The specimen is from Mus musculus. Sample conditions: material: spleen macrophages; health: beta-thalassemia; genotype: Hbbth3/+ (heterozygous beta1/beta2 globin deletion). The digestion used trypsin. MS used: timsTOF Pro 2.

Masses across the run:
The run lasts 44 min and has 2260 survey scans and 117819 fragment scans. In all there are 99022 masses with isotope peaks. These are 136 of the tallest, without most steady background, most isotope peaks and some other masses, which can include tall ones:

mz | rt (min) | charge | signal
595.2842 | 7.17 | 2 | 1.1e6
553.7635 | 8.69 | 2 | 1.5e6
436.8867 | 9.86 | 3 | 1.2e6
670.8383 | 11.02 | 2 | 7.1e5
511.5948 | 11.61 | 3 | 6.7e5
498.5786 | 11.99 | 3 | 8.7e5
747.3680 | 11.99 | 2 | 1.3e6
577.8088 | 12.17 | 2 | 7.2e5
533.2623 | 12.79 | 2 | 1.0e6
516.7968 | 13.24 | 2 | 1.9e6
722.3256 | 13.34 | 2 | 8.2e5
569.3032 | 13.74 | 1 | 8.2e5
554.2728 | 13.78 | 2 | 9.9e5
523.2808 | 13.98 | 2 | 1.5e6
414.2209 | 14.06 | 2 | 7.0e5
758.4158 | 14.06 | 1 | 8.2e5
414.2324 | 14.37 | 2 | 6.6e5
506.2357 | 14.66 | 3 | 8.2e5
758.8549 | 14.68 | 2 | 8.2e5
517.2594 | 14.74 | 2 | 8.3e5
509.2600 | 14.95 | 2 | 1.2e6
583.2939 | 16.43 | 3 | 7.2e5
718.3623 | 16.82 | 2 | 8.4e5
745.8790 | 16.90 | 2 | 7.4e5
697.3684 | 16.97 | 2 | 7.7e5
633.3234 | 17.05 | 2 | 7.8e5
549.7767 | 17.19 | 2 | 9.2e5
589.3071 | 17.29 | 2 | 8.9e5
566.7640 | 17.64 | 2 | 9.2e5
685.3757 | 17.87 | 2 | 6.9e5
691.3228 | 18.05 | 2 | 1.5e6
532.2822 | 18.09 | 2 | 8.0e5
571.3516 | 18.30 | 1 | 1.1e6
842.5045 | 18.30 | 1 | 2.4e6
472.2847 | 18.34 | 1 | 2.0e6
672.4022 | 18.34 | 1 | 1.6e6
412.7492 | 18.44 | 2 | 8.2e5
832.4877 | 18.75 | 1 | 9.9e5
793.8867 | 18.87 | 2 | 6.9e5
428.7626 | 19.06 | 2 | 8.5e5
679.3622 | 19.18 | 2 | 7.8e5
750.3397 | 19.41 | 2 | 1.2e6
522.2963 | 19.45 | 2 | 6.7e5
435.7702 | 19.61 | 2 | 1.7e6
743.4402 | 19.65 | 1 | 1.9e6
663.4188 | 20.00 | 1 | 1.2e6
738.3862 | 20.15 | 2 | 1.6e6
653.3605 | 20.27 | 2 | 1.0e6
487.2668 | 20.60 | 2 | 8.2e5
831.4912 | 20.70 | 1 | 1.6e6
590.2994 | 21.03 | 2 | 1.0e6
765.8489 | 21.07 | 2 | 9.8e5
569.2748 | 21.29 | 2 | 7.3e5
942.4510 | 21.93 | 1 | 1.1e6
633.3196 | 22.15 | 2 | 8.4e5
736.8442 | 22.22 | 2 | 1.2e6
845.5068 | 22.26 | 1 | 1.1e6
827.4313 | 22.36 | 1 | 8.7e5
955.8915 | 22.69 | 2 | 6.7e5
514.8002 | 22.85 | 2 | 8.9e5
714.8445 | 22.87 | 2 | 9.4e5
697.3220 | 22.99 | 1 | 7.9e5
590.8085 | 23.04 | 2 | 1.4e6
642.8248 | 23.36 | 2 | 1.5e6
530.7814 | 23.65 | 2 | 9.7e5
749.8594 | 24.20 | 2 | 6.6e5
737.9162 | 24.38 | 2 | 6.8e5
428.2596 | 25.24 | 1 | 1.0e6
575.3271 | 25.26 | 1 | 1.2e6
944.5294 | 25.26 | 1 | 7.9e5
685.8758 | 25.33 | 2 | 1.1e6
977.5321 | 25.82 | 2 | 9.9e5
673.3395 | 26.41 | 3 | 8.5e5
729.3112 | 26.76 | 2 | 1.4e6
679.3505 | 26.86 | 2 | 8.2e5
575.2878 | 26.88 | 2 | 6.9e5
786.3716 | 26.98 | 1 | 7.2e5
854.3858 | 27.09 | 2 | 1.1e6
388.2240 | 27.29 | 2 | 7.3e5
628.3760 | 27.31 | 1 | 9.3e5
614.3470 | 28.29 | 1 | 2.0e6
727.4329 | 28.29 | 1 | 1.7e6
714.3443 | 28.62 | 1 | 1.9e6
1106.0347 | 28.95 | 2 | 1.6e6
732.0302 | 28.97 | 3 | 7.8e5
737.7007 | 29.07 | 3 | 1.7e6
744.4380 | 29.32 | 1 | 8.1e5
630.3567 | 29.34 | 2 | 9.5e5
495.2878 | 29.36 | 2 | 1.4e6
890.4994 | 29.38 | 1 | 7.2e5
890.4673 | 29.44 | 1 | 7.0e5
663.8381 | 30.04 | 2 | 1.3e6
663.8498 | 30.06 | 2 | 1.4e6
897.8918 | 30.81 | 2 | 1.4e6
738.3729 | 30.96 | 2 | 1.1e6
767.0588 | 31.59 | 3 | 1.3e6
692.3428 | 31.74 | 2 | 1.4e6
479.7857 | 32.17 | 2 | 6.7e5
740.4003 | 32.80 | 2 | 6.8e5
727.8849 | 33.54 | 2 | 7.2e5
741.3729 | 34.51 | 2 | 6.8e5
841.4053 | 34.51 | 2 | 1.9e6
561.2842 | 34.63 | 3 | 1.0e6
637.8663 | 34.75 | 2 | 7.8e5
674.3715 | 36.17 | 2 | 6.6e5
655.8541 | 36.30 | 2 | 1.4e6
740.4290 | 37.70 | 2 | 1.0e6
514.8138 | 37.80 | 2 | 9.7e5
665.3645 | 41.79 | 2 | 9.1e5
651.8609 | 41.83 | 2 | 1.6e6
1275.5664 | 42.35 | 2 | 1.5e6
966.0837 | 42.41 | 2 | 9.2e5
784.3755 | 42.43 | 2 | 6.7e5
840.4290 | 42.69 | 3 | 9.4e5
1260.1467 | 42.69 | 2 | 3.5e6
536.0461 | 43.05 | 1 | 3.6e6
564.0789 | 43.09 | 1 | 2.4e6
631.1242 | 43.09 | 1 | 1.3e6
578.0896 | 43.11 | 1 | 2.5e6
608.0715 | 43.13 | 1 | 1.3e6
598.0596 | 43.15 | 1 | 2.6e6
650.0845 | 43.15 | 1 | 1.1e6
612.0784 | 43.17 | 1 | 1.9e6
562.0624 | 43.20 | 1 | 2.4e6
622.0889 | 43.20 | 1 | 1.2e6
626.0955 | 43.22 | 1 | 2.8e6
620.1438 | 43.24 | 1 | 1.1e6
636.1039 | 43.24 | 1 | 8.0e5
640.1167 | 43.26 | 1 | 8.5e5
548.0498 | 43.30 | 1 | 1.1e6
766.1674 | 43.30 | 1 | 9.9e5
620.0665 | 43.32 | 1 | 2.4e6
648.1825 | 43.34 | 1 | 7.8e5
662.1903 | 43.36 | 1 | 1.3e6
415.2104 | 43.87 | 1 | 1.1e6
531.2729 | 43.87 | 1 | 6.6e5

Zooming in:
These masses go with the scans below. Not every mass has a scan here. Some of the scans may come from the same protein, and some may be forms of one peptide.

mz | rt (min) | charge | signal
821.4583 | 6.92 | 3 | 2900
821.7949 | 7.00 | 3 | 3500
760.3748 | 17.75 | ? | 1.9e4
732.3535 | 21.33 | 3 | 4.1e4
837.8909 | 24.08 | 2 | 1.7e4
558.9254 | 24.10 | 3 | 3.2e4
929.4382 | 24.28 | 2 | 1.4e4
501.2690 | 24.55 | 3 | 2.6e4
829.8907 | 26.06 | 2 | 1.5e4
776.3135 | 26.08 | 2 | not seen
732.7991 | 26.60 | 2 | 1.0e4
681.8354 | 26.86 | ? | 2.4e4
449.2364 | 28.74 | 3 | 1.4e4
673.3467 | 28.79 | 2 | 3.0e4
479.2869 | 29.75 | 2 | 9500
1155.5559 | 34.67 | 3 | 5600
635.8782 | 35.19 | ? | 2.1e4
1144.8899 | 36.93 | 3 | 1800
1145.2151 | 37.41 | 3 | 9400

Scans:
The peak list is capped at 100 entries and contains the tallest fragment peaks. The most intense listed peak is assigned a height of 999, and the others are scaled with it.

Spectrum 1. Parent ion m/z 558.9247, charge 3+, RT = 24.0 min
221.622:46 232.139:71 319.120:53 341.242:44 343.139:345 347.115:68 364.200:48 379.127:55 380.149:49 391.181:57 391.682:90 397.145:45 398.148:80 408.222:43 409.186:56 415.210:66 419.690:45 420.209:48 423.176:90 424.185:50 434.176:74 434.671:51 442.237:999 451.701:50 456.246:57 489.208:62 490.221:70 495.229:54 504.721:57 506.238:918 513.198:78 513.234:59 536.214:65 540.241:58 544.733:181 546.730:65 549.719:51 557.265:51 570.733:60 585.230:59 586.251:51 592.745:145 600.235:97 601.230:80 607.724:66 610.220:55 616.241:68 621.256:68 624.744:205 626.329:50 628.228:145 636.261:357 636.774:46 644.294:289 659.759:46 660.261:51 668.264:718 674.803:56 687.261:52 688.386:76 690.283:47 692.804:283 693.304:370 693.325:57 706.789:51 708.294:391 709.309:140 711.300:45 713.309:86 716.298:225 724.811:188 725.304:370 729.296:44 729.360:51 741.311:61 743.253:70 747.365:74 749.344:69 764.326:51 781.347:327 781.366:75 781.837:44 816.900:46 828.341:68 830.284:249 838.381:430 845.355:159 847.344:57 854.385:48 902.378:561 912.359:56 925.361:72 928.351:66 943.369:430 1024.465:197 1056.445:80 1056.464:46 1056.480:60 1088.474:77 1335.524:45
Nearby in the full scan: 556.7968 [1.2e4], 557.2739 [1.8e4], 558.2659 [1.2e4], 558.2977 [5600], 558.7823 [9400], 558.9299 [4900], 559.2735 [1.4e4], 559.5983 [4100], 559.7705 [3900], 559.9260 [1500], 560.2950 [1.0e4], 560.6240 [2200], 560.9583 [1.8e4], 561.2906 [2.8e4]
Putative peptide: LLISC[Carbamidomethyl]WGHSDPSM[Oxidation]R 0.99
Fragment annotation: y3-H2O = 391.181; int GHSD = 397.145; y3 = 409.186; y8-CH4SO²⁺ = 419.690; y7²⁺ = 423.176; y4-CH4SO = 442.237; y8²⁺ = 451.701; y4-NH3 = 489.208; y4 = 506.238; y9-NH3²⁺ = 536.214; y9²⁺ = 544.733; y5-CH4SO = 557.265; y10-CH4SO²⁺ = 592.745; y10-NH3²⁺ = 616.241; y5 = 621.256; y10²⁺ = 624.744; y11-CH4SO²⁺ = 636.261; y11-NH3²⁺ = 659.759; y11-NH3²⁺ M+1 = 660.261; y11²⁺ = 668.264; y6-H2O = 690.283; y12-CH4SO²⁺ = 692.804; y12-CH4SO²⁺ M+1 = 693.304; y6 = 708.294; y12-NH3²⁺ = 716.298; y12²⁺ = 724.811; y13-CH4SO²⁺ = 749.344; y13²⁺ = 781.347; y7-NH3 = 828.341; y8-CH4SO = 838.381; y7 = 845.355; y8 = 902.378; y9-CH4SO = 1024.465; y9 = 1088.474; y11 = 1335.524

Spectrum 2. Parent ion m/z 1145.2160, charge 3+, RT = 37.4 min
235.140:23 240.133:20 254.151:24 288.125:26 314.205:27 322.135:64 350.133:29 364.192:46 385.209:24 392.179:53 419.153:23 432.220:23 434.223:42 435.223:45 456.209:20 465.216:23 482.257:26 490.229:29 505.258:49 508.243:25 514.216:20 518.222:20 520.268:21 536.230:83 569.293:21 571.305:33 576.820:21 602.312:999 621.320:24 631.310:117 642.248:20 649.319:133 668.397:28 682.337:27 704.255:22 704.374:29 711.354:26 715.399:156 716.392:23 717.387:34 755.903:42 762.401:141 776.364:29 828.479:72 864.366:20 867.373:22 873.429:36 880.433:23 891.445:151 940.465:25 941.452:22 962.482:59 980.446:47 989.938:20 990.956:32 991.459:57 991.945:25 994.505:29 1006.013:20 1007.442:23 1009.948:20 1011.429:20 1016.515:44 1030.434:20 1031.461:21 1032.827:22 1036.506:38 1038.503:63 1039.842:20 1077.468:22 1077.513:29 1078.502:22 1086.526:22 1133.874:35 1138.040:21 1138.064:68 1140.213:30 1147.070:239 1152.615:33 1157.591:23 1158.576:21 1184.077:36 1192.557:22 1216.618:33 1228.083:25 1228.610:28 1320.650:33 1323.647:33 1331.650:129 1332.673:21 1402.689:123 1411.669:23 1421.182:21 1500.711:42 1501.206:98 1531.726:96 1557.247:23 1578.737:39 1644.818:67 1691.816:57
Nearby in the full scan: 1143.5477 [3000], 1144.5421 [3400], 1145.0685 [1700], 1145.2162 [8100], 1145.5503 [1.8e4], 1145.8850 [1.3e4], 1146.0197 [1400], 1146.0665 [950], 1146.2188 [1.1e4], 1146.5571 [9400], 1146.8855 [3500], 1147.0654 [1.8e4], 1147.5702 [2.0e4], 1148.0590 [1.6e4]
Putative peptide: ASYIGTSNWSGSYFTETAGTSLLVTQN[Deamidated]GHGGLR 0.80
Fragment annotation: b3 = 322.135; b4 = 435.223; y10²⁺ = 520.268; y11²⁺ = 576.820; y7 = 711.354; y15²⁺ = 755.903; b8-H2O = 776.364; y9 = 940.465; b9 = 980.446; y22-NH3²⁺ = 1147.070; y11 = 1152.615; y23²⁺ = 1184.077; y25²⁺ = 1320.650; y27²⁺ = 1421.182

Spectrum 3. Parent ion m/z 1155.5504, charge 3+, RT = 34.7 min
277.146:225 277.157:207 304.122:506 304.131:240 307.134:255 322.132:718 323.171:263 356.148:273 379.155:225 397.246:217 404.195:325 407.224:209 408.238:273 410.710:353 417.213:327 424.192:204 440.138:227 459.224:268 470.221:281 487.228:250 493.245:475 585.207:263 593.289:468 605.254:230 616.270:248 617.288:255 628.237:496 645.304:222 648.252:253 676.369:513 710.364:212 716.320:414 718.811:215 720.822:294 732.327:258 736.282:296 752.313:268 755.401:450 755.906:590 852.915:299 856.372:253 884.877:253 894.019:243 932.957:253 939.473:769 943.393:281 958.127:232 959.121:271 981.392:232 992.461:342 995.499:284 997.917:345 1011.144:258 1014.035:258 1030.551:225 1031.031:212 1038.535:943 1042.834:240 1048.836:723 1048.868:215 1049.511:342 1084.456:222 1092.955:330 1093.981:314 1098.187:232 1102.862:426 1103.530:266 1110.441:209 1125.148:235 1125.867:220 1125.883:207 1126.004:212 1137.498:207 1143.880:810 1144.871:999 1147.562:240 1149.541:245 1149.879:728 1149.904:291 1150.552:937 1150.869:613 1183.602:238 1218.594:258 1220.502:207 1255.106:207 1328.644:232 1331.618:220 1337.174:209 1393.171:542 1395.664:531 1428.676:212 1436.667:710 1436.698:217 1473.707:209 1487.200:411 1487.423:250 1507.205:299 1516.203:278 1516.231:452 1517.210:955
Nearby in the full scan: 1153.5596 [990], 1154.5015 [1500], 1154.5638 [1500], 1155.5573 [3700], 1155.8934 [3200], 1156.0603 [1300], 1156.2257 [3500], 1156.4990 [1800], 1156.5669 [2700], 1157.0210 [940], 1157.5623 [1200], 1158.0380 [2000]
Putative peptide: ASYIGTSNW[Dioxidation]SGSYFTETAGTSLLVTQNGHGGLR 0.30
Fragment annotation: b3-H2O = 304.131; b3 = 322.132; b4-H2O = 417.213; b6 = 593.289; y13²⁺ = 676.369; y7 = 710.364; y15²⁺ = 755.401; y15²⁺ M+1 = 755.906; y9 = 939.473; y10 = 1038.535; prec-H2O³⁺ = 1149.541; prec-NH3³⁺ = 1149.879; y23²⁺ = 1183.602; y24-NH3²⁺ = 1218.594; y26²⁺ = 1393.171; y27²⁺ = 1436.667; y28²⁺ = 1487.200; y29-NH3²⁺ = 1507.205

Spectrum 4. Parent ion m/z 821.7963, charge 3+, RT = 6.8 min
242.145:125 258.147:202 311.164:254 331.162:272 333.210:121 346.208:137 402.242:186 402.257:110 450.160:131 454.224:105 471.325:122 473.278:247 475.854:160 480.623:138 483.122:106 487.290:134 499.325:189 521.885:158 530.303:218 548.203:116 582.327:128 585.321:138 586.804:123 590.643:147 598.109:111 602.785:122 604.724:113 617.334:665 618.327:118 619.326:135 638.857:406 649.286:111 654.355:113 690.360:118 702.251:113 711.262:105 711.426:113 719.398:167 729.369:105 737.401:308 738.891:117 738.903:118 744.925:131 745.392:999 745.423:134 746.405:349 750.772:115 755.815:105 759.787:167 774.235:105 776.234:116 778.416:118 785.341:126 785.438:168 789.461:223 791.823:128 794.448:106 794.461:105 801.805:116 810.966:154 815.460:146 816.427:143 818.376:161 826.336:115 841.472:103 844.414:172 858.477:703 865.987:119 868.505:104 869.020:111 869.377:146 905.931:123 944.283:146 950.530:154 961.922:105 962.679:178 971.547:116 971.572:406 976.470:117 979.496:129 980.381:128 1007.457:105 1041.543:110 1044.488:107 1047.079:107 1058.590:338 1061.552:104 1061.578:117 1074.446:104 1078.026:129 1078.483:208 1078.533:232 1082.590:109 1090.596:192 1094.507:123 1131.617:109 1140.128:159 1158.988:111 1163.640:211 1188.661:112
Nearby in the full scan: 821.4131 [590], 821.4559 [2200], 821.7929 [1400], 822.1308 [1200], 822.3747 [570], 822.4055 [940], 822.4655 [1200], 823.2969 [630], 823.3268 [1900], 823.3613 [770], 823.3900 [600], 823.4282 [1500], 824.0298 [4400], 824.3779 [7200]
Putative peptide: IAVSKPNGPLADLQSLLQSGAQVR isolated at M+1 0.85
Fragment annotation: y3 = 402.242; a5 = 471.325; y4 = 473.278; b5 = 499.325; y5 = 530.303; b12²⁺ = 582.327; y11-NH3²⁺ = 585.321; y6 = 617.334; b13²⁺ = 638.857; b15-H2O²⁺ = 737.401; y7 = 745.392; b15²⁺ = 746.405; b16-NH3²⁺ = 794.448; prec-H2O³⁺ = 815.460; y8 = 858.477; y9 = 971.572; y10 = 1058.590; b12 = 1163.640

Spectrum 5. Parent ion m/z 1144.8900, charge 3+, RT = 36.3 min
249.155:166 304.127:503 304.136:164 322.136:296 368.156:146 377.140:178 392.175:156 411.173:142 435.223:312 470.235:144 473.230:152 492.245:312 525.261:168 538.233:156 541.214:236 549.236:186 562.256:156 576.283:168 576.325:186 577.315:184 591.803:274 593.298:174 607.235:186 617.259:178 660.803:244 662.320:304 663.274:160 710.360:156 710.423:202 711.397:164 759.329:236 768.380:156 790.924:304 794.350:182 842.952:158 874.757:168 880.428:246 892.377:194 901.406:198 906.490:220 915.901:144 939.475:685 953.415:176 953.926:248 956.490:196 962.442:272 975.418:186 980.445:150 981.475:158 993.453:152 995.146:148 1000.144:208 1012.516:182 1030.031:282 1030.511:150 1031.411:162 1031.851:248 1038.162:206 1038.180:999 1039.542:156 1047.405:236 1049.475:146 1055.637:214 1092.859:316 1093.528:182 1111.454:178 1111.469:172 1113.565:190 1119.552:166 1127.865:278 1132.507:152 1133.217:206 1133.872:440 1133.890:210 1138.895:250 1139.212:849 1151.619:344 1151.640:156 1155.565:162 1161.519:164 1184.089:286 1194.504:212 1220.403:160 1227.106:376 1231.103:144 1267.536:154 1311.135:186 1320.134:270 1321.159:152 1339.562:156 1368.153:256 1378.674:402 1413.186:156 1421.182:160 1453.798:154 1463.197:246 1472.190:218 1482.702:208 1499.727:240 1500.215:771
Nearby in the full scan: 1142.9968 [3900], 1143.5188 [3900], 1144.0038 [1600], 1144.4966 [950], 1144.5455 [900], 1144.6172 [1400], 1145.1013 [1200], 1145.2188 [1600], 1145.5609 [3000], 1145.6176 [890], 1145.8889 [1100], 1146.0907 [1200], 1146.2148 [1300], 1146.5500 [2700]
Putative peptide: ASYIGTSNWSGSYFTETAGTSLLVTQNGHGGLR 0.90
Fragment annotation: b3-H2O = 304.127; b3 = 322.136; b4 = 435.223; y9²⁺ = 470.235; b5 = 492.245; y11²⁺ = 576.325; b6 = 593.298; b7-H2O = 662.320; y7 = 710.360; y16²⁺ = 790.924; y9 = 939.475; y19²⁺ = 956.490; b9-H2O = 962.442; b9 = 980.445; y20²⁺ = 1030.031; b10-H2O = 1049.475; prec-H2O³⁺ = 1138.895; prec-NH3³⁺ = 1139.212; y11 = 1151.619; b12-NH3 = 1194.504; y24²⁺ = 1227.106; y25-H2O²⁺ = 1311.135; y25²⁺ = 1320.134; y26-H2O²⁺ = 1368.153; y29²⁺ = 1499.727

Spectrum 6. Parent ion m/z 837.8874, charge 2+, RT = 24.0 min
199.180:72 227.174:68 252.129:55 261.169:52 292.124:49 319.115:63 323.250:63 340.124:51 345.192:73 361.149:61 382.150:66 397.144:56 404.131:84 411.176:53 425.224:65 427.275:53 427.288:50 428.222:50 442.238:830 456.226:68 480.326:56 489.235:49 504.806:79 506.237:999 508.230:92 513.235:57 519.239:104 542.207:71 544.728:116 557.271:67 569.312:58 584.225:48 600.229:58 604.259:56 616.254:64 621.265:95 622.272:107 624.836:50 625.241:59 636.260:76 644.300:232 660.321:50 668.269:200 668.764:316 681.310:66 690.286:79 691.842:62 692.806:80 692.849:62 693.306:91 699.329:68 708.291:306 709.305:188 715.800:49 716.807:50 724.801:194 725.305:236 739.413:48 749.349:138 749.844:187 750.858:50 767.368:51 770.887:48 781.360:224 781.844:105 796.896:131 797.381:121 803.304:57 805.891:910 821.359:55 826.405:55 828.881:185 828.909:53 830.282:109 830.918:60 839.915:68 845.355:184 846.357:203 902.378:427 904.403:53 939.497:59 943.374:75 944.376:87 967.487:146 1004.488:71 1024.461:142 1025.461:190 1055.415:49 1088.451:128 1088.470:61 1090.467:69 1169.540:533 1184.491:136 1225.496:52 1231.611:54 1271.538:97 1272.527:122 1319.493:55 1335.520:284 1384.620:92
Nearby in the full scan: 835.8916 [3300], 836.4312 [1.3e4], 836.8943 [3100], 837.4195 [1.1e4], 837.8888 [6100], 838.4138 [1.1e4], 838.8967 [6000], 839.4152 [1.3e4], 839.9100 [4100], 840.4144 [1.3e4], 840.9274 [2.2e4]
The same neutral mass as scan 1, at another charge and at about the same time. Recurring here: scan 1's y7, y8, y9, y9²⁺, y11, y11²⁺, y12²⁺ and y13²⁺.
Putative peptide: LLISC[Carbamidomethyl]WGHSDPSM[Oxidation]R 0.99
Fragment annotation: a2 = 199.180; b2 = 227.174; int HSD = 340.124; int GHSD = 397.144; b4 = 427.288; y4-CH4SO = 442.238; y4 = 506.237; y9²⁺ = 544.728; b5-H2O = 569.312; y5 = 621.265; y11-CH4SO²⁺ = 636.260; y6-CH4SO = 644.300; y11²⁺ = 668.269; y6-H2O = 690.286; y12-CH4SO²⁺ = 692.806; y12-CH4SO²⁺ M+1 = 693.306; y6 = 708.291; y12-H2O²⁺ = 715.800; y12²⁺ = 724.801; y12²⁺ M+1 = 725.305; y13-CH4SO²⁺ = 749.349; y13-CH4SO²⁺ M+1 = 749.844; y13²⁺ = 781.360; prec-CH4SO²⁺ = 805.891; prec-H2O²⁺ = 828.881; y7 = 845.355; y8 = 902.378; b8 = 967.487; y9-CH4SO = 1024.461; y9 = 1088.451; b10 = 1169.540; y10-CH4SO = 1184.491; y11 = 1335.520

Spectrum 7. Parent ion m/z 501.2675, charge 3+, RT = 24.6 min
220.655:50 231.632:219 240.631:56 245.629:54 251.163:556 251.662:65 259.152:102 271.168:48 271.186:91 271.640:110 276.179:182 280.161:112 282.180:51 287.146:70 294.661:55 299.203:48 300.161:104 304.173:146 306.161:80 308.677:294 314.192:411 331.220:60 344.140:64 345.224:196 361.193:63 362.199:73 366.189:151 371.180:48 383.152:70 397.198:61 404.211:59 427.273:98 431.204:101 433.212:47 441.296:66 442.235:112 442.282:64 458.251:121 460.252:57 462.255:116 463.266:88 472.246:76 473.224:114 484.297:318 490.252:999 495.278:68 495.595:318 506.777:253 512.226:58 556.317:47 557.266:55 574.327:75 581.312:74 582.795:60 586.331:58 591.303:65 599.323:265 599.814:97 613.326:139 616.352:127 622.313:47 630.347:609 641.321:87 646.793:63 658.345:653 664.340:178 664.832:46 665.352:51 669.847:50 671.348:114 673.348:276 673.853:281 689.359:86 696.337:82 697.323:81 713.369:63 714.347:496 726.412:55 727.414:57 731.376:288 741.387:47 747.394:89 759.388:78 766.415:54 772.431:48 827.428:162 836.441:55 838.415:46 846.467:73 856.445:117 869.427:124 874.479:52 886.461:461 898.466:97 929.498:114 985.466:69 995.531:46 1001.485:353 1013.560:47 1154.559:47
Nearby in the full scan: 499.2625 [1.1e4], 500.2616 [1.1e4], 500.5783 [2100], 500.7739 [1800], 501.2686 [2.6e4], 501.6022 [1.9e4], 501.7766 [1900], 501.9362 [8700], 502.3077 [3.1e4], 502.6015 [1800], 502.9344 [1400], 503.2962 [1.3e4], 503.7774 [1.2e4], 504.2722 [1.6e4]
Putative peptide: RFWPAIDDGLRR 0.99
Fragment annotation: b3²⁺ = 245.629; y4²⁺ = 251.163; a2 = 276.179; int PAI = 282.180; b2-NH3 = 287.146; y5-NH3²⁺ = 300.161; b2 = 304.173; y5²⁺ = 308.677; y2-NH3 = 314.192; y2 = 331.220; int IDD = 344.140; y6²⁺ = 366.189; y3-NH3 = 427.273; int FWP = 431.204; int DGLR = 442.235; y8²⁺ = 458.251; a3 = 462.255; b3-H2O = 472.246; b3-NH3 = 473.224; y4-NH3 = 484.297; b3 = 490.252; prec-NH3³⁺ = 495.595; y9²⁺ = 506.777; y10-NH3²⁺ = 591.303; y5-NH3 = 599.323; y10²⁺ = 599.814; y5 = 616.352; a5 = 630.347; b5-NH3 = 641.321; b5 = 658.345; b11²⁺ = 664.340; y11-NH3²⁺ = 664.832; y11²⁺ = 673.348; y11²⁺ M+1 = 673.853; y6-H2O = 713.369; y6-NH3 = 714.347; y6 = 731.376; y7-NH3 = 827.428; b7-NH3 = 869.427; b7 = 886.461; y8-NH3 = 898.466; y9-NH3 = 995.531; b8 = 1001.485; b10-NH3 = 1154.559

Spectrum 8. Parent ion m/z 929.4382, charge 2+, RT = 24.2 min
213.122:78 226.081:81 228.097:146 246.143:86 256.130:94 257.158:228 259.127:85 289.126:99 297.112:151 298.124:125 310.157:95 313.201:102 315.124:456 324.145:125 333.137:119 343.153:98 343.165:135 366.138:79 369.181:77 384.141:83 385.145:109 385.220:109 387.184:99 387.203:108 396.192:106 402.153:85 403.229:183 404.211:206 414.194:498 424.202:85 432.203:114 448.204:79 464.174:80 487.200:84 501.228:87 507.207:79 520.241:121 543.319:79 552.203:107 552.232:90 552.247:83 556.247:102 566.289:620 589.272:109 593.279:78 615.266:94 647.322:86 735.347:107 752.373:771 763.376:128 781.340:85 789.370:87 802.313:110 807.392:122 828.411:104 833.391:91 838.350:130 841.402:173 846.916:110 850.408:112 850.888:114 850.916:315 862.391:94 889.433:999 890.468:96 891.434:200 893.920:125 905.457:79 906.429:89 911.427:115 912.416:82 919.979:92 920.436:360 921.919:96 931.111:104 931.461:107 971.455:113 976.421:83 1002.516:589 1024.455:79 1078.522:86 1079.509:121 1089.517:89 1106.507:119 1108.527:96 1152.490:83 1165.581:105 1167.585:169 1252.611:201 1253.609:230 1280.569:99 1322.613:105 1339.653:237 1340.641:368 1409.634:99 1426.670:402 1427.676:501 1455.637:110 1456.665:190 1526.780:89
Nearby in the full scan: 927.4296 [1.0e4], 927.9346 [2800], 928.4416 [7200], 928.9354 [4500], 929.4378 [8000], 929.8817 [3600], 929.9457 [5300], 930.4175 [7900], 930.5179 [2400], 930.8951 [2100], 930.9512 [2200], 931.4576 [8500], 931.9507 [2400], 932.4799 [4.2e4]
Putative peptide: ASSSVSSSYLHWYQQK 0.99
Fragment annotation: b3-H2O = 228.097; y2-H2O = 257.158; b4-H2O = 315.124; int HW = 324.145; b4 = 333.137; y3-H2O = 385.220; y3 = 403.229; a5 = 404.211; b5-H2O = 414.194; b5 = 432.203; b6-H2O = 501.228; y4 = 566.289; int HWYQ = 615.266; y5-NH3 = 735.347; y5 = 752.373; y12²⁺ = 763.376; b9-H2O = 838.350; y14-H2O²⁺ = 841.402; y14²⁺ = 850.408; y6 = 889.433; y15²⁺ = 893.920; prec-H2O²⁺ = 920.436; y7 = 1002.516; a11 = 1078.522; b11 = 1106.507; y8 = 1165.581; y9 = 1252.611; y9 M+1 = 1253.609; y10-NH3 = 1322.613; y10 = 1339.653; y11-NH3 = 1409.634; y11 = 1426.670; y11 M+1 = 1427.676; b13 = 1455.637

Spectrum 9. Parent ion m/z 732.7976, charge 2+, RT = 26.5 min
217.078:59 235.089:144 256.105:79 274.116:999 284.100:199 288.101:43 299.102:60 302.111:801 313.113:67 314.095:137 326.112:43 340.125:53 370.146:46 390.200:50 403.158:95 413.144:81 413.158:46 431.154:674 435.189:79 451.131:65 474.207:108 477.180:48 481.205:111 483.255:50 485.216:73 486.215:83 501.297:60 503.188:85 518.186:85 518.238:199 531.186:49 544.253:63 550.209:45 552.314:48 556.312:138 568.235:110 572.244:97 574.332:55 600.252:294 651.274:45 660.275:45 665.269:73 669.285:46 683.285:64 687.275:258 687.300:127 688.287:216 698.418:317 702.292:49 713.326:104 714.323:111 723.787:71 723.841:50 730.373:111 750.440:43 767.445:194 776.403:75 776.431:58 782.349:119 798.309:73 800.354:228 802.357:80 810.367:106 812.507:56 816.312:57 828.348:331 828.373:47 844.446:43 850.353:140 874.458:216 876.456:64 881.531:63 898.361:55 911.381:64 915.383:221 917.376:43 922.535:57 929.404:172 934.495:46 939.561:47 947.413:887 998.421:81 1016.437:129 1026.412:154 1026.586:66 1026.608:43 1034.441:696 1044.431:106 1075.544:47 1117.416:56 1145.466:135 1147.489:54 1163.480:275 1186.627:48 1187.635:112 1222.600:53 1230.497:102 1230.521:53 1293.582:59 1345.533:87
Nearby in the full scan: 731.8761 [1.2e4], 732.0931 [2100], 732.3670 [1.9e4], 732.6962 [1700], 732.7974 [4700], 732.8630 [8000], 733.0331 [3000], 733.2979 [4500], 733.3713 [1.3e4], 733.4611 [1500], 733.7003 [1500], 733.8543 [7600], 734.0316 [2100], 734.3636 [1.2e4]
Putative peptide: DWESPYSHDLDT 0.99
Fragment annotation: y2-H2O = 217.078; y2 = 235.089; a2 = 274.116; b2-H2O = 284.100; b2 = 302.111; int SHD = 340.125; a3 = 403.158; b3-H2O = 413.144; b3 = 431.154; int SPYS = 435.189; y8²⁺ = 474.207; int HDLD = 481.205; int PYSH = 485.216; int YSHD = 503.188; b4 = 518.186; b9-H2O²⁺ = 550.209; y5 = 600.252; y6-H2O = 669.285; y6 = 687.300; int PYSHDL = 713.326; prec-H2O²⁺ = 723.787; y7 = 850.353; y8-H2O = 929.404; y8 = 947.413; y9-H2O = 1016.437; y9 = 1034.441; b9 = 1117.416; y10-H2O = 1145.466; y10 = 1163.480; b10 = 1230.497; b11 = 1345.533

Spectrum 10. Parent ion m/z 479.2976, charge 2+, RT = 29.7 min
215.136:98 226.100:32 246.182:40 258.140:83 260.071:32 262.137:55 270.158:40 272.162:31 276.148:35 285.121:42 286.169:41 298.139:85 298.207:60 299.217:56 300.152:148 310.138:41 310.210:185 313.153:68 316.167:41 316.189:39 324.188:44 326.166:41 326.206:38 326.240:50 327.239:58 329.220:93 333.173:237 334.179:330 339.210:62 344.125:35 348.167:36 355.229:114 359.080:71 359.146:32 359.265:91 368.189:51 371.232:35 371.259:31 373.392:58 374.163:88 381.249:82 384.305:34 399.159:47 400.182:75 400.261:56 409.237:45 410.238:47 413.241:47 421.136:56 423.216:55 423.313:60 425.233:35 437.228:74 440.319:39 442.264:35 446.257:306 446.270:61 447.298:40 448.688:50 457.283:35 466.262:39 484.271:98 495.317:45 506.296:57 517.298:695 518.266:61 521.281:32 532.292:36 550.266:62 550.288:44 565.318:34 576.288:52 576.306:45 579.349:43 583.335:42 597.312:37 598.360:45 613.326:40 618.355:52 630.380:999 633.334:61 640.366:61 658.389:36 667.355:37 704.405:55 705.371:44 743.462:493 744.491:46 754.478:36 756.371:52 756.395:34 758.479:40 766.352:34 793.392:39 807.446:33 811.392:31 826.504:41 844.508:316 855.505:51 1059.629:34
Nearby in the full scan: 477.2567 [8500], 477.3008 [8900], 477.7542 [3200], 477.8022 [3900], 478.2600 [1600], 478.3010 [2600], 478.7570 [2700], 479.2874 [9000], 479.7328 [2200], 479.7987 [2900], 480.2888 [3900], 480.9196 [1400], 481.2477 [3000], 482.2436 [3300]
Putative peptide: LTILALGEK 0.99
Fragment annotation: b2 = 215.136; y2-H2O = 258.140; y2 = 276.148; int LGE = 300.152; b3-H2O = 310.210; y3 = 333.173; int LALG = 355.229; y4 = 446.257; y5 = 517.298; y6 = 630.380; y7 = 743.462; y8-H2O = 826.504; y8 = 844.508

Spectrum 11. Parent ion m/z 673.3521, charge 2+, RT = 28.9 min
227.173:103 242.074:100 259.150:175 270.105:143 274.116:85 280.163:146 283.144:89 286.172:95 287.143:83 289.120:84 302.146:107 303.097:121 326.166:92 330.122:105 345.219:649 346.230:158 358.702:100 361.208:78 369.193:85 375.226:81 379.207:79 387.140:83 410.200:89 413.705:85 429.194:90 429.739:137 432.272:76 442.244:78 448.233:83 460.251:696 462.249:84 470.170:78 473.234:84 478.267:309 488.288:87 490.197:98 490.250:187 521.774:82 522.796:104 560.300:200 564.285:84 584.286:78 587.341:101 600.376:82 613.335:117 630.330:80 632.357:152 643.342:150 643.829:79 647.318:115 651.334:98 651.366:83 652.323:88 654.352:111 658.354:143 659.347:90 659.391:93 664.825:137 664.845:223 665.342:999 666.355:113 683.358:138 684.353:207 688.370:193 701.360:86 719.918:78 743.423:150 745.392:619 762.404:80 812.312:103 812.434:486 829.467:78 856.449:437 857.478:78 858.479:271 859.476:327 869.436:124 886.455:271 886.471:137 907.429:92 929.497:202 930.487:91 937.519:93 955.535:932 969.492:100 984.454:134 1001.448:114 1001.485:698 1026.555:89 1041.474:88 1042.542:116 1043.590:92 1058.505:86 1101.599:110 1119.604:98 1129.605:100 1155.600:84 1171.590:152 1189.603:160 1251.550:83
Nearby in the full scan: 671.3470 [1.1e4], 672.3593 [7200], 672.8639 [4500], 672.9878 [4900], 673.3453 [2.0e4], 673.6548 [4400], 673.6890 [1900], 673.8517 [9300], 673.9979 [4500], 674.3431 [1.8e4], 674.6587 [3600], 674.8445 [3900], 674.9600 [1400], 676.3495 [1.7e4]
Compared with scan 7, the neutral mass is about 156.09 Da lighter. Recurring here: that scan's b3, b5, b7 and b8. Moved by the same mass, divided by the ion's charge: scan 7's y5 to 460.251 (y4 here), y10²⁺ to 521.774 (y9²⁺ here).
Putative peptide: RFWPAIDDGLR 0.99
Fragment annotation: y3 = 345.219; y4-H2O = 442.244; y4 = 460.251; b3-NH3 = 473.234; b3 = 490.250; y9²⁺ = 521.774; b5 = 658.354; prec-NH3²⁺ = 664.845; y6 = 688.370; y8 = 856.449; b7-NH3 = 869.436; b7 = 886.455; b8-NH3 = 984.454; b8 = 1001.485; b9-NH3 = 1041.474; y9 = 1042.542; b9 = 1058.505; b10 = 1171.590; y10 = 1189.603

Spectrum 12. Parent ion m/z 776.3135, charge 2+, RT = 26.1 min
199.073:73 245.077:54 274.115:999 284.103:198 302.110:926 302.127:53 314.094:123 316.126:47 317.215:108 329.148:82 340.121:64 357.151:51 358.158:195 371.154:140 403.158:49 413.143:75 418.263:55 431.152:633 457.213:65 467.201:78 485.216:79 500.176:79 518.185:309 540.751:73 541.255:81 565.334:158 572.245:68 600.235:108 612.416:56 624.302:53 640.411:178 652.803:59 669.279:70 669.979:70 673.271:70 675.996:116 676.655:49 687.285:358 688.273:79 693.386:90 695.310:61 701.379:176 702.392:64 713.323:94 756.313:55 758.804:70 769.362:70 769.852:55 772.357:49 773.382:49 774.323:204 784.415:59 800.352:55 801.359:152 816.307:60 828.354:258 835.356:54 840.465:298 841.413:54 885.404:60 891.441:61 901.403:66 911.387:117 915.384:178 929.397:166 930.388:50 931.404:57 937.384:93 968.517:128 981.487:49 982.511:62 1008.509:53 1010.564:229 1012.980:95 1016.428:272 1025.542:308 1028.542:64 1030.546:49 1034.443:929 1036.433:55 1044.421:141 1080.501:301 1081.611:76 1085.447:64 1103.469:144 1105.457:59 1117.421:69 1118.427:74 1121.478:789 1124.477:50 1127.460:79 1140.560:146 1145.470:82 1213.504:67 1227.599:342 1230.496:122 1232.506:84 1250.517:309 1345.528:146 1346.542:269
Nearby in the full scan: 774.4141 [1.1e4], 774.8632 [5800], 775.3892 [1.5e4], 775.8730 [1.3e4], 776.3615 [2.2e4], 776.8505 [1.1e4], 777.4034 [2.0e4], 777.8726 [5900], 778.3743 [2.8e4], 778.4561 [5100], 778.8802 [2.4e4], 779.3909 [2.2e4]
Against scan 9, this peptide measures about 87.03 Da heavier. Shared peaks include that scan's b2, b3, b4, b9, b10 and b11. Moved by the same mass: that scan's y5 to 687.285 (y6 here), y6 to 774.323 (y7 here), y7 to 937.384 (y8 here), y8 to 1034.443 (y9 here), y9 to 1121.478 (y10 here).
Putative peptide: DWESPYSHDLDTS 0.99
Fragment annotation: a2 = 274.115; b2-H2O = 284.103; b2 = 302.110; int WE = 316.126; int SHD = 340.121; a3 = 403.158; b3-H2O = 413.143; b3 = 431.152; b4-H2O = 500.176; b4 = 518.185; int PYSHD = 600.235; y6-H2O = 669.279; b11²⁺ = 673.271; y6 = 687.285; int PYSHDL = 713.323; y7-H2O = 756.313; y7 = 774.323; y8 = 937.384; y9-H2O = 1016.428; y9 = 1034.443; y10-H2O = 1103.469; b9 = 1117.421; b9 M+1 = 1118.427; y10 = 1121.478; b10 = 1230.496; y11-H2O = 1232.506; y11 = 1250.517; b11 = 1345.528

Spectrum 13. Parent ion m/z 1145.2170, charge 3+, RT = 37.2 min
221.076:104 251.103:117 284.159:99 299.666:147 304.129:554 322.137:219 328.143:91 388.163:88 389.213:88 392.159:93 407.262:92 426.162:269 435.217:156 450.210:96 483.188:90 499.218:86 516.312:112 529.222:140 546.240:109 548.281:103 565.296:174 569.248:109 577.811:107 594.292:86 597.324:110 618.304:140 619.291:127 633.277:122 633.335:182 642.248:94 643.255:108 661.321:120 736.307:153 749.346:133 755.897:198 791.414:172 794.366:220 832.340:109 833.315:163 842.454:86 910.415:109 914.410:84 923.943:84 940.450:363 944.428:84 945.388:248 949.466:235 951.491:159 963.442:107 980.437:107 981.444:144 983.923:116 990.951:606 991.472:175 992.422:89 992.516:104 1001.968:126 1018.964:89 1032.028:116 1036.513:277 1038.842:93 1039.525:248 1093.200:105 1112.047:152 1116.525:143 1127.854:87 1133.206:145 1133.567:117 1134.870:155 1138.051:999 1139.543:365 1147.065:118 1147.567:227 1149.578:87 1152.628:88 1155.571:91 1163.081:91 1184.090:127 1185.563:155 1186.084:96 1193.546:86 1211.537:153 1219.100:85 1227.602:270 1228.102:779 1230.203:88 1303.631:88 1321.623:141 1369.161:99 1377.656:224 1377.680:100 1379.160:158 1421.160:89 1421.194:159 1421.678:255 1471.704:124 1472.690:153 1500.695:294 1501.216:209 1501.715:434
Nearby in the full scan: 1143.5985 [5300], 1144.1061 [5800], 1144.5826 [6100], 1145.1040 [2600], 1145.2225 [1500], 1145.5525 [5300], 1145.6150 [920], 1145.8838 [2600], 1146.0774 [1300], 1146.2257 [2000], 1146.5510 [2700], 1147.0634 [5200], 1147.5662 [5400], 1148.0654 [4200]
Compared with scan 5, the neutral mass is about 0.98 Da heavier. Recurring here: that scan's b3, b4 and b9. Moved by the same mass, divided by the ion's charge: scan 5's y9 to 940.450, y16²⁺ to 791.414, y24²⁺ to 1227.602.
Putative peptide: ASYIGTSNWSGSYFTETAGTSLLVTQN[Deamidated]GHGGLR 0.80; else ASYIGTSNWSGSYFTETAGTSLLVTQ[Deamidated]NGHGGLR 0.10
The doubt is over which residue is modified.
Fragment annotation (top candidate): b3-H2O = 304.129; b3 = 322.137; int SNW = 388.163; b4 = 435.217; int SYFT = 499.218; y15²⁺ = 755.897; y16²⁺ = 791.414; b8 = 794.366; y9 = 940.450; b9 = 980.437; y10 = 1039.525; y21²⁺ = 1112.047; prec-NH3³⁺ = 1139.543; y22-NH3²⁺ = 1147.065; y22-NH3²⁺ M+1 = 1147.567; y11 = 1152.628; y22²⁺ = 1155.571; y23²⁺ = 1184.090; b12 = 1211.537; y24-NH3²⁺ = 1219.100; y24²⁺ = 1227.602; y26-NH3²⁺ = 1369.161; y26²⁺ = 1377.656; y27²⁺ = 1421.160; y28²⁺ = 1471.704

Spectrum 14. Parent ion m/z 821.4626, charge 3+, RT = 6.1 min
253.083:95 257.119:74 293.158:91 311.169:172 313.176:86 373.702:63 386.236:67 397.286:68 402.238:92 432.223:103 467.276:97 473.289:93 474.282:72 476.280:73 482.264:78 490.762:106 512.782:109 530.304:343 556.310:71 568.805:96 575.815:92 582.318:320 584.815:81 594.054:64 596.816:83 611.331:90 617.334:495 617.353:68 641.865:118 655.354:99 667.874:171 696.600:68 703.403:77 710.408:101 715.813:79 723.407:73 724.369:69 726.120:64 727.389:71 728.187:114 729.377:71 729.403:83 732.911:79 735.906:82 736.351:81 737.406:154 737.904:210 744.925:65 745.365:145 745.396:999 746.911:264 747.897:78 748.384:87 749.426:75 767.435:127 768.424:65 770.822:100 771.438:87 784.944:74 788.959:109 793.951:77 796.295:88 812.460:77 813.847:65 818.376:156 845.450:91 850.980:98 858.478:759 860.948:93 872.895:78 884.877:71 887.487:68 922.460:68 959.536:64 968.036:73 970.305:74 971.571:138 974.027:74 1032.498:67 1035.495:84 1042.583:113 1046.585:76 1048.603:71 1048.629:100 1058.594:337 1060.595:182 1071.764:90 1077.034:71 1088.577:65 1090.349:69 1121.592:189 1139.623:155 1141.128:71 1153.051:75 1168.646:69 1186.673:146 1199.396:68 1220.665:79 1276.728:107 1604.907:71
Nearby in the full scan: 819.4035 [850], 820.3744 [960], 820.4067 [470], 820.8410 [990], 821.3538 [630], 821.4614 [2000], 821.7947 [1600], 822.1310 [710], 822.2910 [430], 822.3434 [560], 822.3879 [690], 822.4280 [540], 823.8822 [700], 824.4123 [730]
Putative peptide: IAVSKPNGPLADLQSLLQSGAQVR 0.99
Fragment annotation: int AVSK = 386.236; y3 = 402.238; y4 = 473.289; y5 = 530.304; b12²⁺ = 582.318; y11-H2O²⁺ = 584.815; y6 = 617.334; y12-NH3²⁺ = 641.865; b7 = 710.408; y7-H2O = 727.389; b15-H2O²⁺ = 737.406; b15-NH3²⁺ = 737.904; y7 = 745.396; b8-H2O = 749.426; b8 = 767.435; b16-H2O²⁺ = 793.951; b17-NH3²⁺ = 850.980; y8 = 858.478; y9 = 971.571; y19-NH3²⁺ = 974.027; y20²⁺ = 1046.585; b11 = 1048.603; y10 = 1058.594; y22²⁺ = 1139.623; y11-H2O = 1168.646; y11 = 1186.673; b13 = 1276.728; b16 = 1604.907

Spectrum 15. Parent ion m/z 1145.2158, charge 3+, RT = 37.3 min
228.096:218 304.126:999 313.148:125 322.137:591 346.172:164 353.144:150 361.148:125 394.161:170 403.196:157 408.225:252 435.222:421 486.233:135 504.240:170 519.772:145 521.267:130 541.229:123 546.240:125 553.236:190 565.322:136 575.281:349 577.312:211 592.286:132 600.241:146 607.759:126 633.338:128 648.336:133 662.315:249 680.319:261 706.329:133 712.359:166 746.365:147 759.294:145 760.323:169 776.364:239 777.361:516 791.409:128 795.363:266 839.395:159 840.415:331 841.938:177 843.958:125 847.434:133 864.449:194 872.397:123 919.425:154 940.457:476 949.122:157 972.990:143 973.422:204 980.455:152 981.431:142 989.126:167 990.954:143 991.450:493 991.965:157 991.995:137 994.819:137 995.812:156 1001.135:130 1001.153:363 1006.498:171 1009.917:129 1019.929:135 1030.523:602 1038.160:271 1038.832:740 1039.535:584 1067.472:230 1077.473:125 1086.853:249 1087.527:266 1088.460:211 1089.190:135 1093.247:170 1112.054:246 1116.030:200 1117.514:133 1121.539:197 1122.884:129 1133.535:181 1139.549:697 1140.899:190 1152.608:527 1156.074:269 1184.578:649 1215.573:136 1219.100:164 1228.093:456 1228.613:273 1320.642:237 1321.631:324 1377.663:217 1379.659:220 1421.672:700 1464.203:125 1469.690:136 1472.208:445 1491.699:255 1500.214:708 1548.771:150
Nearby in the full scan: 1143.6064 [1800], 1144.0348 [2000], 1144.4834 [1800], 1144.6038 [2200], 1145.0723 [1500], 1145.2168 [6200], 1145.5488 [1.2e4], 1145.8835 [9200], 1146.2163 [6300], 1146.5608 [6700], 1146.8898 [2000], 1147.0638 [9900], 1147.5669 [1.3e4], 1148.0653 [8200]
Relative to scan 5, this peptide measures about 0.98 Da heavier. Recurring here: that scan's b3, b4 and b9. Moved by the same mass, divided by the ion's charge: that scan's y9 to 940.457, y11 to 1152.608, y16²⁺ to 791.409, y20²⁺ to 1030.523, y25²⁺ to 1320.642.
Putative peptide: ASYIGTSNWSGSYFTETAGTSLLVTQN[Deamidated]GHGGLR 0.80; else ASYIGTSNWSGSYFTETAGTSLLVTQ[Deamidated]NGHGGLR 0.10
The doubt is over which residue is modified.
Fragment annotation (top candidate): b3-H2O = 304.126; b3 = 322.137; b4 = 435.222; int YFTE = 541.229; b6-H2O = 575.281; b7-H2O = 662.315; b7 = 680.319; b8-H2O = 776.364; y16²⁺ = 791.409; y8 = 839.395; y17²⁺ = 841.938; y9 = 940.457; b9 = 980.455; y20²⁺ = 1030.523; y10 = 1039.535; b10 = 1067.472; y21²⁺ = 1112.054; y32³⁺ = 1121.539; prec-NH3³⁺ = 1139.549; y11 = 1152.608; y24-NH3²⁺ = 1219.100; y25²⁺ = 1320.642; y26²⁺ = 1377.663; y29-NH3²⁺ = 1491.699; y29²⁺ = 1500.214

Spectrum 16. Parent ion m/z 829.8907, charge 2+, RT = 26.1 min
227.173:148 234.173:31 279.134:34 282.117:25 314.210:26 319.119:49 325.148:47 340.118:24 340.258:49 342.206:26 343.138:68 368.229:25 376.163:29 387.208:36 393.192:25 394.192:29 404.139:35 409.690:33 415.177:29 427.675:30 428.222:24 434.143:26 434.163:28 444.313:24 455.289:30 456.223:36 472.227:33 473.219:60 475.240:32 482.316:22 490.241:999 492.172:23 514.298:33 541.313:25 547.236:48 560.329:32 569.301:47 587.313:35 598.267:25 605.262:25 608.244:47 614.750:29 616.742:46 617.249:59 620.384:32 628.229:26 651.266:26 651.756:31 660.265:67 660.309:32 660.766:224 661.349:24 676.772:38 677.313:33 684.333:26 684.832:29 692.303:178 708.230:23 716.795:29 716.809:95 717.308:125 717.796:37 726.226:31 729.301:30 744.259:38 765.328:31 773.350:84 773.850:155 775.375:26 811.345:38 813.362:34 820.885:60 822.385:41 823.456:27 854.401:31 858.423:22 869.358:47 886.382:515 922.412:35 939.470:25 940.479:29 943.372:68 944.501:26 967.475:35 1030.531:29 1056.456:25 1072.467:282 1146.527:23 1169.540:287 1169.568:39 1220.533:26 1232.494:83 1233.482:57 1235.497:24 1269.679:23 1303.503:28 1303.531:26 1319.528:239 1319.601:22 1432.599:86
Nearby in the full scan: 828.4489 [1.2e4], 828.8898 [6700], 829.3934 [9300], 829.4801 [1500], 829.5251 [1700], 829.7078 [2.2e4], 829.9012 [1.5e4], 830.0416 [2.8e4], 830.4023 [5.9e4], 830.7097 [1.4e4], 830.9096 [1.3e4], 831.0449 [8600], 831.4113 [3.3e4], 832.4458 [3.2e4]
Against scan 1, this peptide measures about 15.99 Da lighter. Shifted by that mass, divided by the ion's charge: scan 1's y3 to 393.192, y4 to 490.241, y5 to 605.262, y6 to 692.303, y7²⁺ to 415.177.
Putative peptide: LLISC[Carbamidomethyl]WGHSDPSMR 0.99
Fragment annotation: b2 = 227.173; int GHS = 282.117; b3 = 340.258; y3-NH3 = 376.163; y3 = 393.192; int C[Carbamidomethyl]WG = 404.139; y7²⁺ = 415.177; y4-H2O = 472.227; y4-NH3 = 473.219; b8-H2O²⁺ = 475.240; y4 = 490.241; b5-H2O = 569.301; b5 = 587.313; y5 = 605.262; y10-NH3²⁺ = 608.244; y10²⁺ = 616.742; y10²⁺ M+1 = 617.249; y11-H2O²⁺ = 651.266; y11-NH3²⁺ = 651.756; y11²⁺ = 660.265; b12²⁺ = 677.313; y6 = 692.303; y12²⁺ = 716.809; y12²⁺ M+1 = 717.308; y13²⁺ = 773.350; y13²⁺ M+1 = 773.850; y7-H2O = 811.345; prec-H2O²⁺ = 820.885; y8-NH3 = 869.358; y8 = 886.382; b8 = 967.475; y9 = 1072.467; b10 = 1169.540; y10 = 1232.494; y11 = 1319.528; y12 = 1432.599

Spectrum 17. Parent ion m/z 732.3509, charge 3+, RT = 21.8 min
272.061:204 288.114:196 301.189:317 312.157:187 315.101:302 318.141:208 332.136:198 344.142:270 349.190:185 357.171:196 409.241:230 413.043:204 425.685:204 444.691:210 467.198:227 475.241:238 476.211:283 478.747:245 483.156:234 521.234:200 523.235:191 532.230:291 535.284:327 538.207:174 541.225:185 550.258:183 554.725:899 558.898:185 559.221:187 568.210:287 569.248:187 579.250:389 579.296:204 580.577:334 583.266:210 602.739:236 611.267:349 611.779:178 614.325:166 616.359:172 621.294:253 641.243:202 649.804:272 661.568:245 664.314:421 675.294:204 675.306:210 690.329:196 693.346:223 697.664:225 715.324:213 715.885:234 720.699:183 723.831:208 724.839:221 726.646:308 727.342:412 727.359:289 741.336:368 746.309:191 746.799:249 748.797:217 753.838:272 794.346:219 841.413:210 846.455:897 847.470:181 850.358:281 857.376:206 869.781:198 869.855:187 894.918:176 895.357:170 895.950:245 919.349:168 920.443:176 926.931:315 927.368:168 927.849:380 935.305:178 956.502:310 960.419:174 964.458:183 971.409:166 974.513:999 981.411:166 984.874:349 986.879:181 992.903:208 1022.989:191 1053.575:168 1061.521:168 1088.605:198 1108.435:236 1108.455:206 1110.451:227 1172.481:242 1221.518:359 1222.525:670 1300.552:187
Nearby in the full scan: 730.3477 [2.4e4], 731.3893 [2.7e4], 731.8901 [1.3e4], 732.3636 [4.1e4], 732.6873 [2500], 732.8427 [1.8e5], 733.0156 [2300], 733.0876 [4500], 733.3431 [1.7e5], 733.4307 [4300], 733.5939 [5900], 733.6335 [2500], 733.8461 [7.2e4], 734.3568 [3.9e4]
Putative peptide: SHIHSQC[Carbamidomethyl]EELQTEVEQLK 0.90
Fragment annotation: b7²⁺ = 425.685; b4 = 475.241; y8-H2O²⁺ = 478.747; b9²⁺ = 554.725; b10²⁺ = 611.267; y5 = 616.359; b11²⁺ = 675.294; b6 = 690.329; y7 = 846.455; b7 = 850.358; y15-H2O²⁺ = 920.443; y8-H2O = 956.502; y8 = 974.513; b9 = 1108.455; b10 = 1221.518

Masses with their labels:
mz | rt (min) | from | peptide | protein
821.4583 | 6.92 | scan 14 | IAVSKPNGPLADLQSLLQSGAQVR | Pld3
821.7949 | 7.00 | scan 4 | IAVSKPNGPLADLQSLLQSGAQVR isolated at M+1 | Pld3
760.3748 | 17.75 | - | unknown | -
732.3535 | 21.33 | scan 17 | SHIHSQC[Carbamidomethyl]EELQTEVEQLK | Morc3
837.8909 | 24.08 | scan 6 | LLISC[Carbamidomethyl]WGHSDPSM[Oxidation]R | Pld3
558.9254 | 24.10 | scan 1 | LLISC[Carbamidomethyl]WGHSDPSM[Oxidation]R | Pld3
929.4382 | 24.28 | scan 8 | ASSSVSSSYLHWYQQK | Igkv4-57-1
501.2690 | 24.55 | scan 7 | RFWPAIDDGLRR | Pld3
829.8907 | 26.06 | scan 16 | LLISC[Carbamidomethyl]WGHSDPSMR | Pld3
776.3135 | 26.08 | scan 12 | DWESPYSHDLDTS | Pld3
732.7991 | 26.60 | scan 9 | DWESPYSHDLDT | Pld3
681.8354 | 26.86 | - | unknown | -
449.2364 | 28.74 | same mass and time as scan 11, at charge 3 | RFWPAIDDGLR | Pld3
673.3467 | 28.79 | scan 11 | RFWPAIDDGLR | Pld3
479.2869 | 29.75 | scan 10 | LTILALGEK | Morc3
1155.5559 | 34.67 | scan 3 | ASYIGTSNW[Dioxidation]SGSYFTETAGTSLLVTQNGHGGLR (only a guess) | Pld3, if the peptide is right
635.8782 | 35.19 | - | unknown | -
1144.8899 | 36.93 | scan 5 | ASYIGTSNWSGSYFTETAGTSLLVTQNGHGGLR | Pld3
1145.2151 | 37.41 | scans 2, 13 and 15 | ASYIGTSNWSGSYFTETAGTSLLVTQN[Deamidated]GHGGLR (site uncertain) | Pld3

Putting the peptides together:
- Scans 1, 4, 5, 6, 7, 9, 11, 12, 13, 14, 15 and 16: 7 peptides of 5'-3' exonuclease PLD3 (Pld3, O35405). These scans cover residues 163-186, 338-349, 360-373, 423-455 and 465-477 of its 488 residues. Scans 2 and 3 may belong here too.
- Scans 10 and 17: 2 peptides of MORC family CW-type zinc finger protein 3 (Morc3, F7BJB9). These scans cover residues 369-377 and 848-865 of its 942 residues.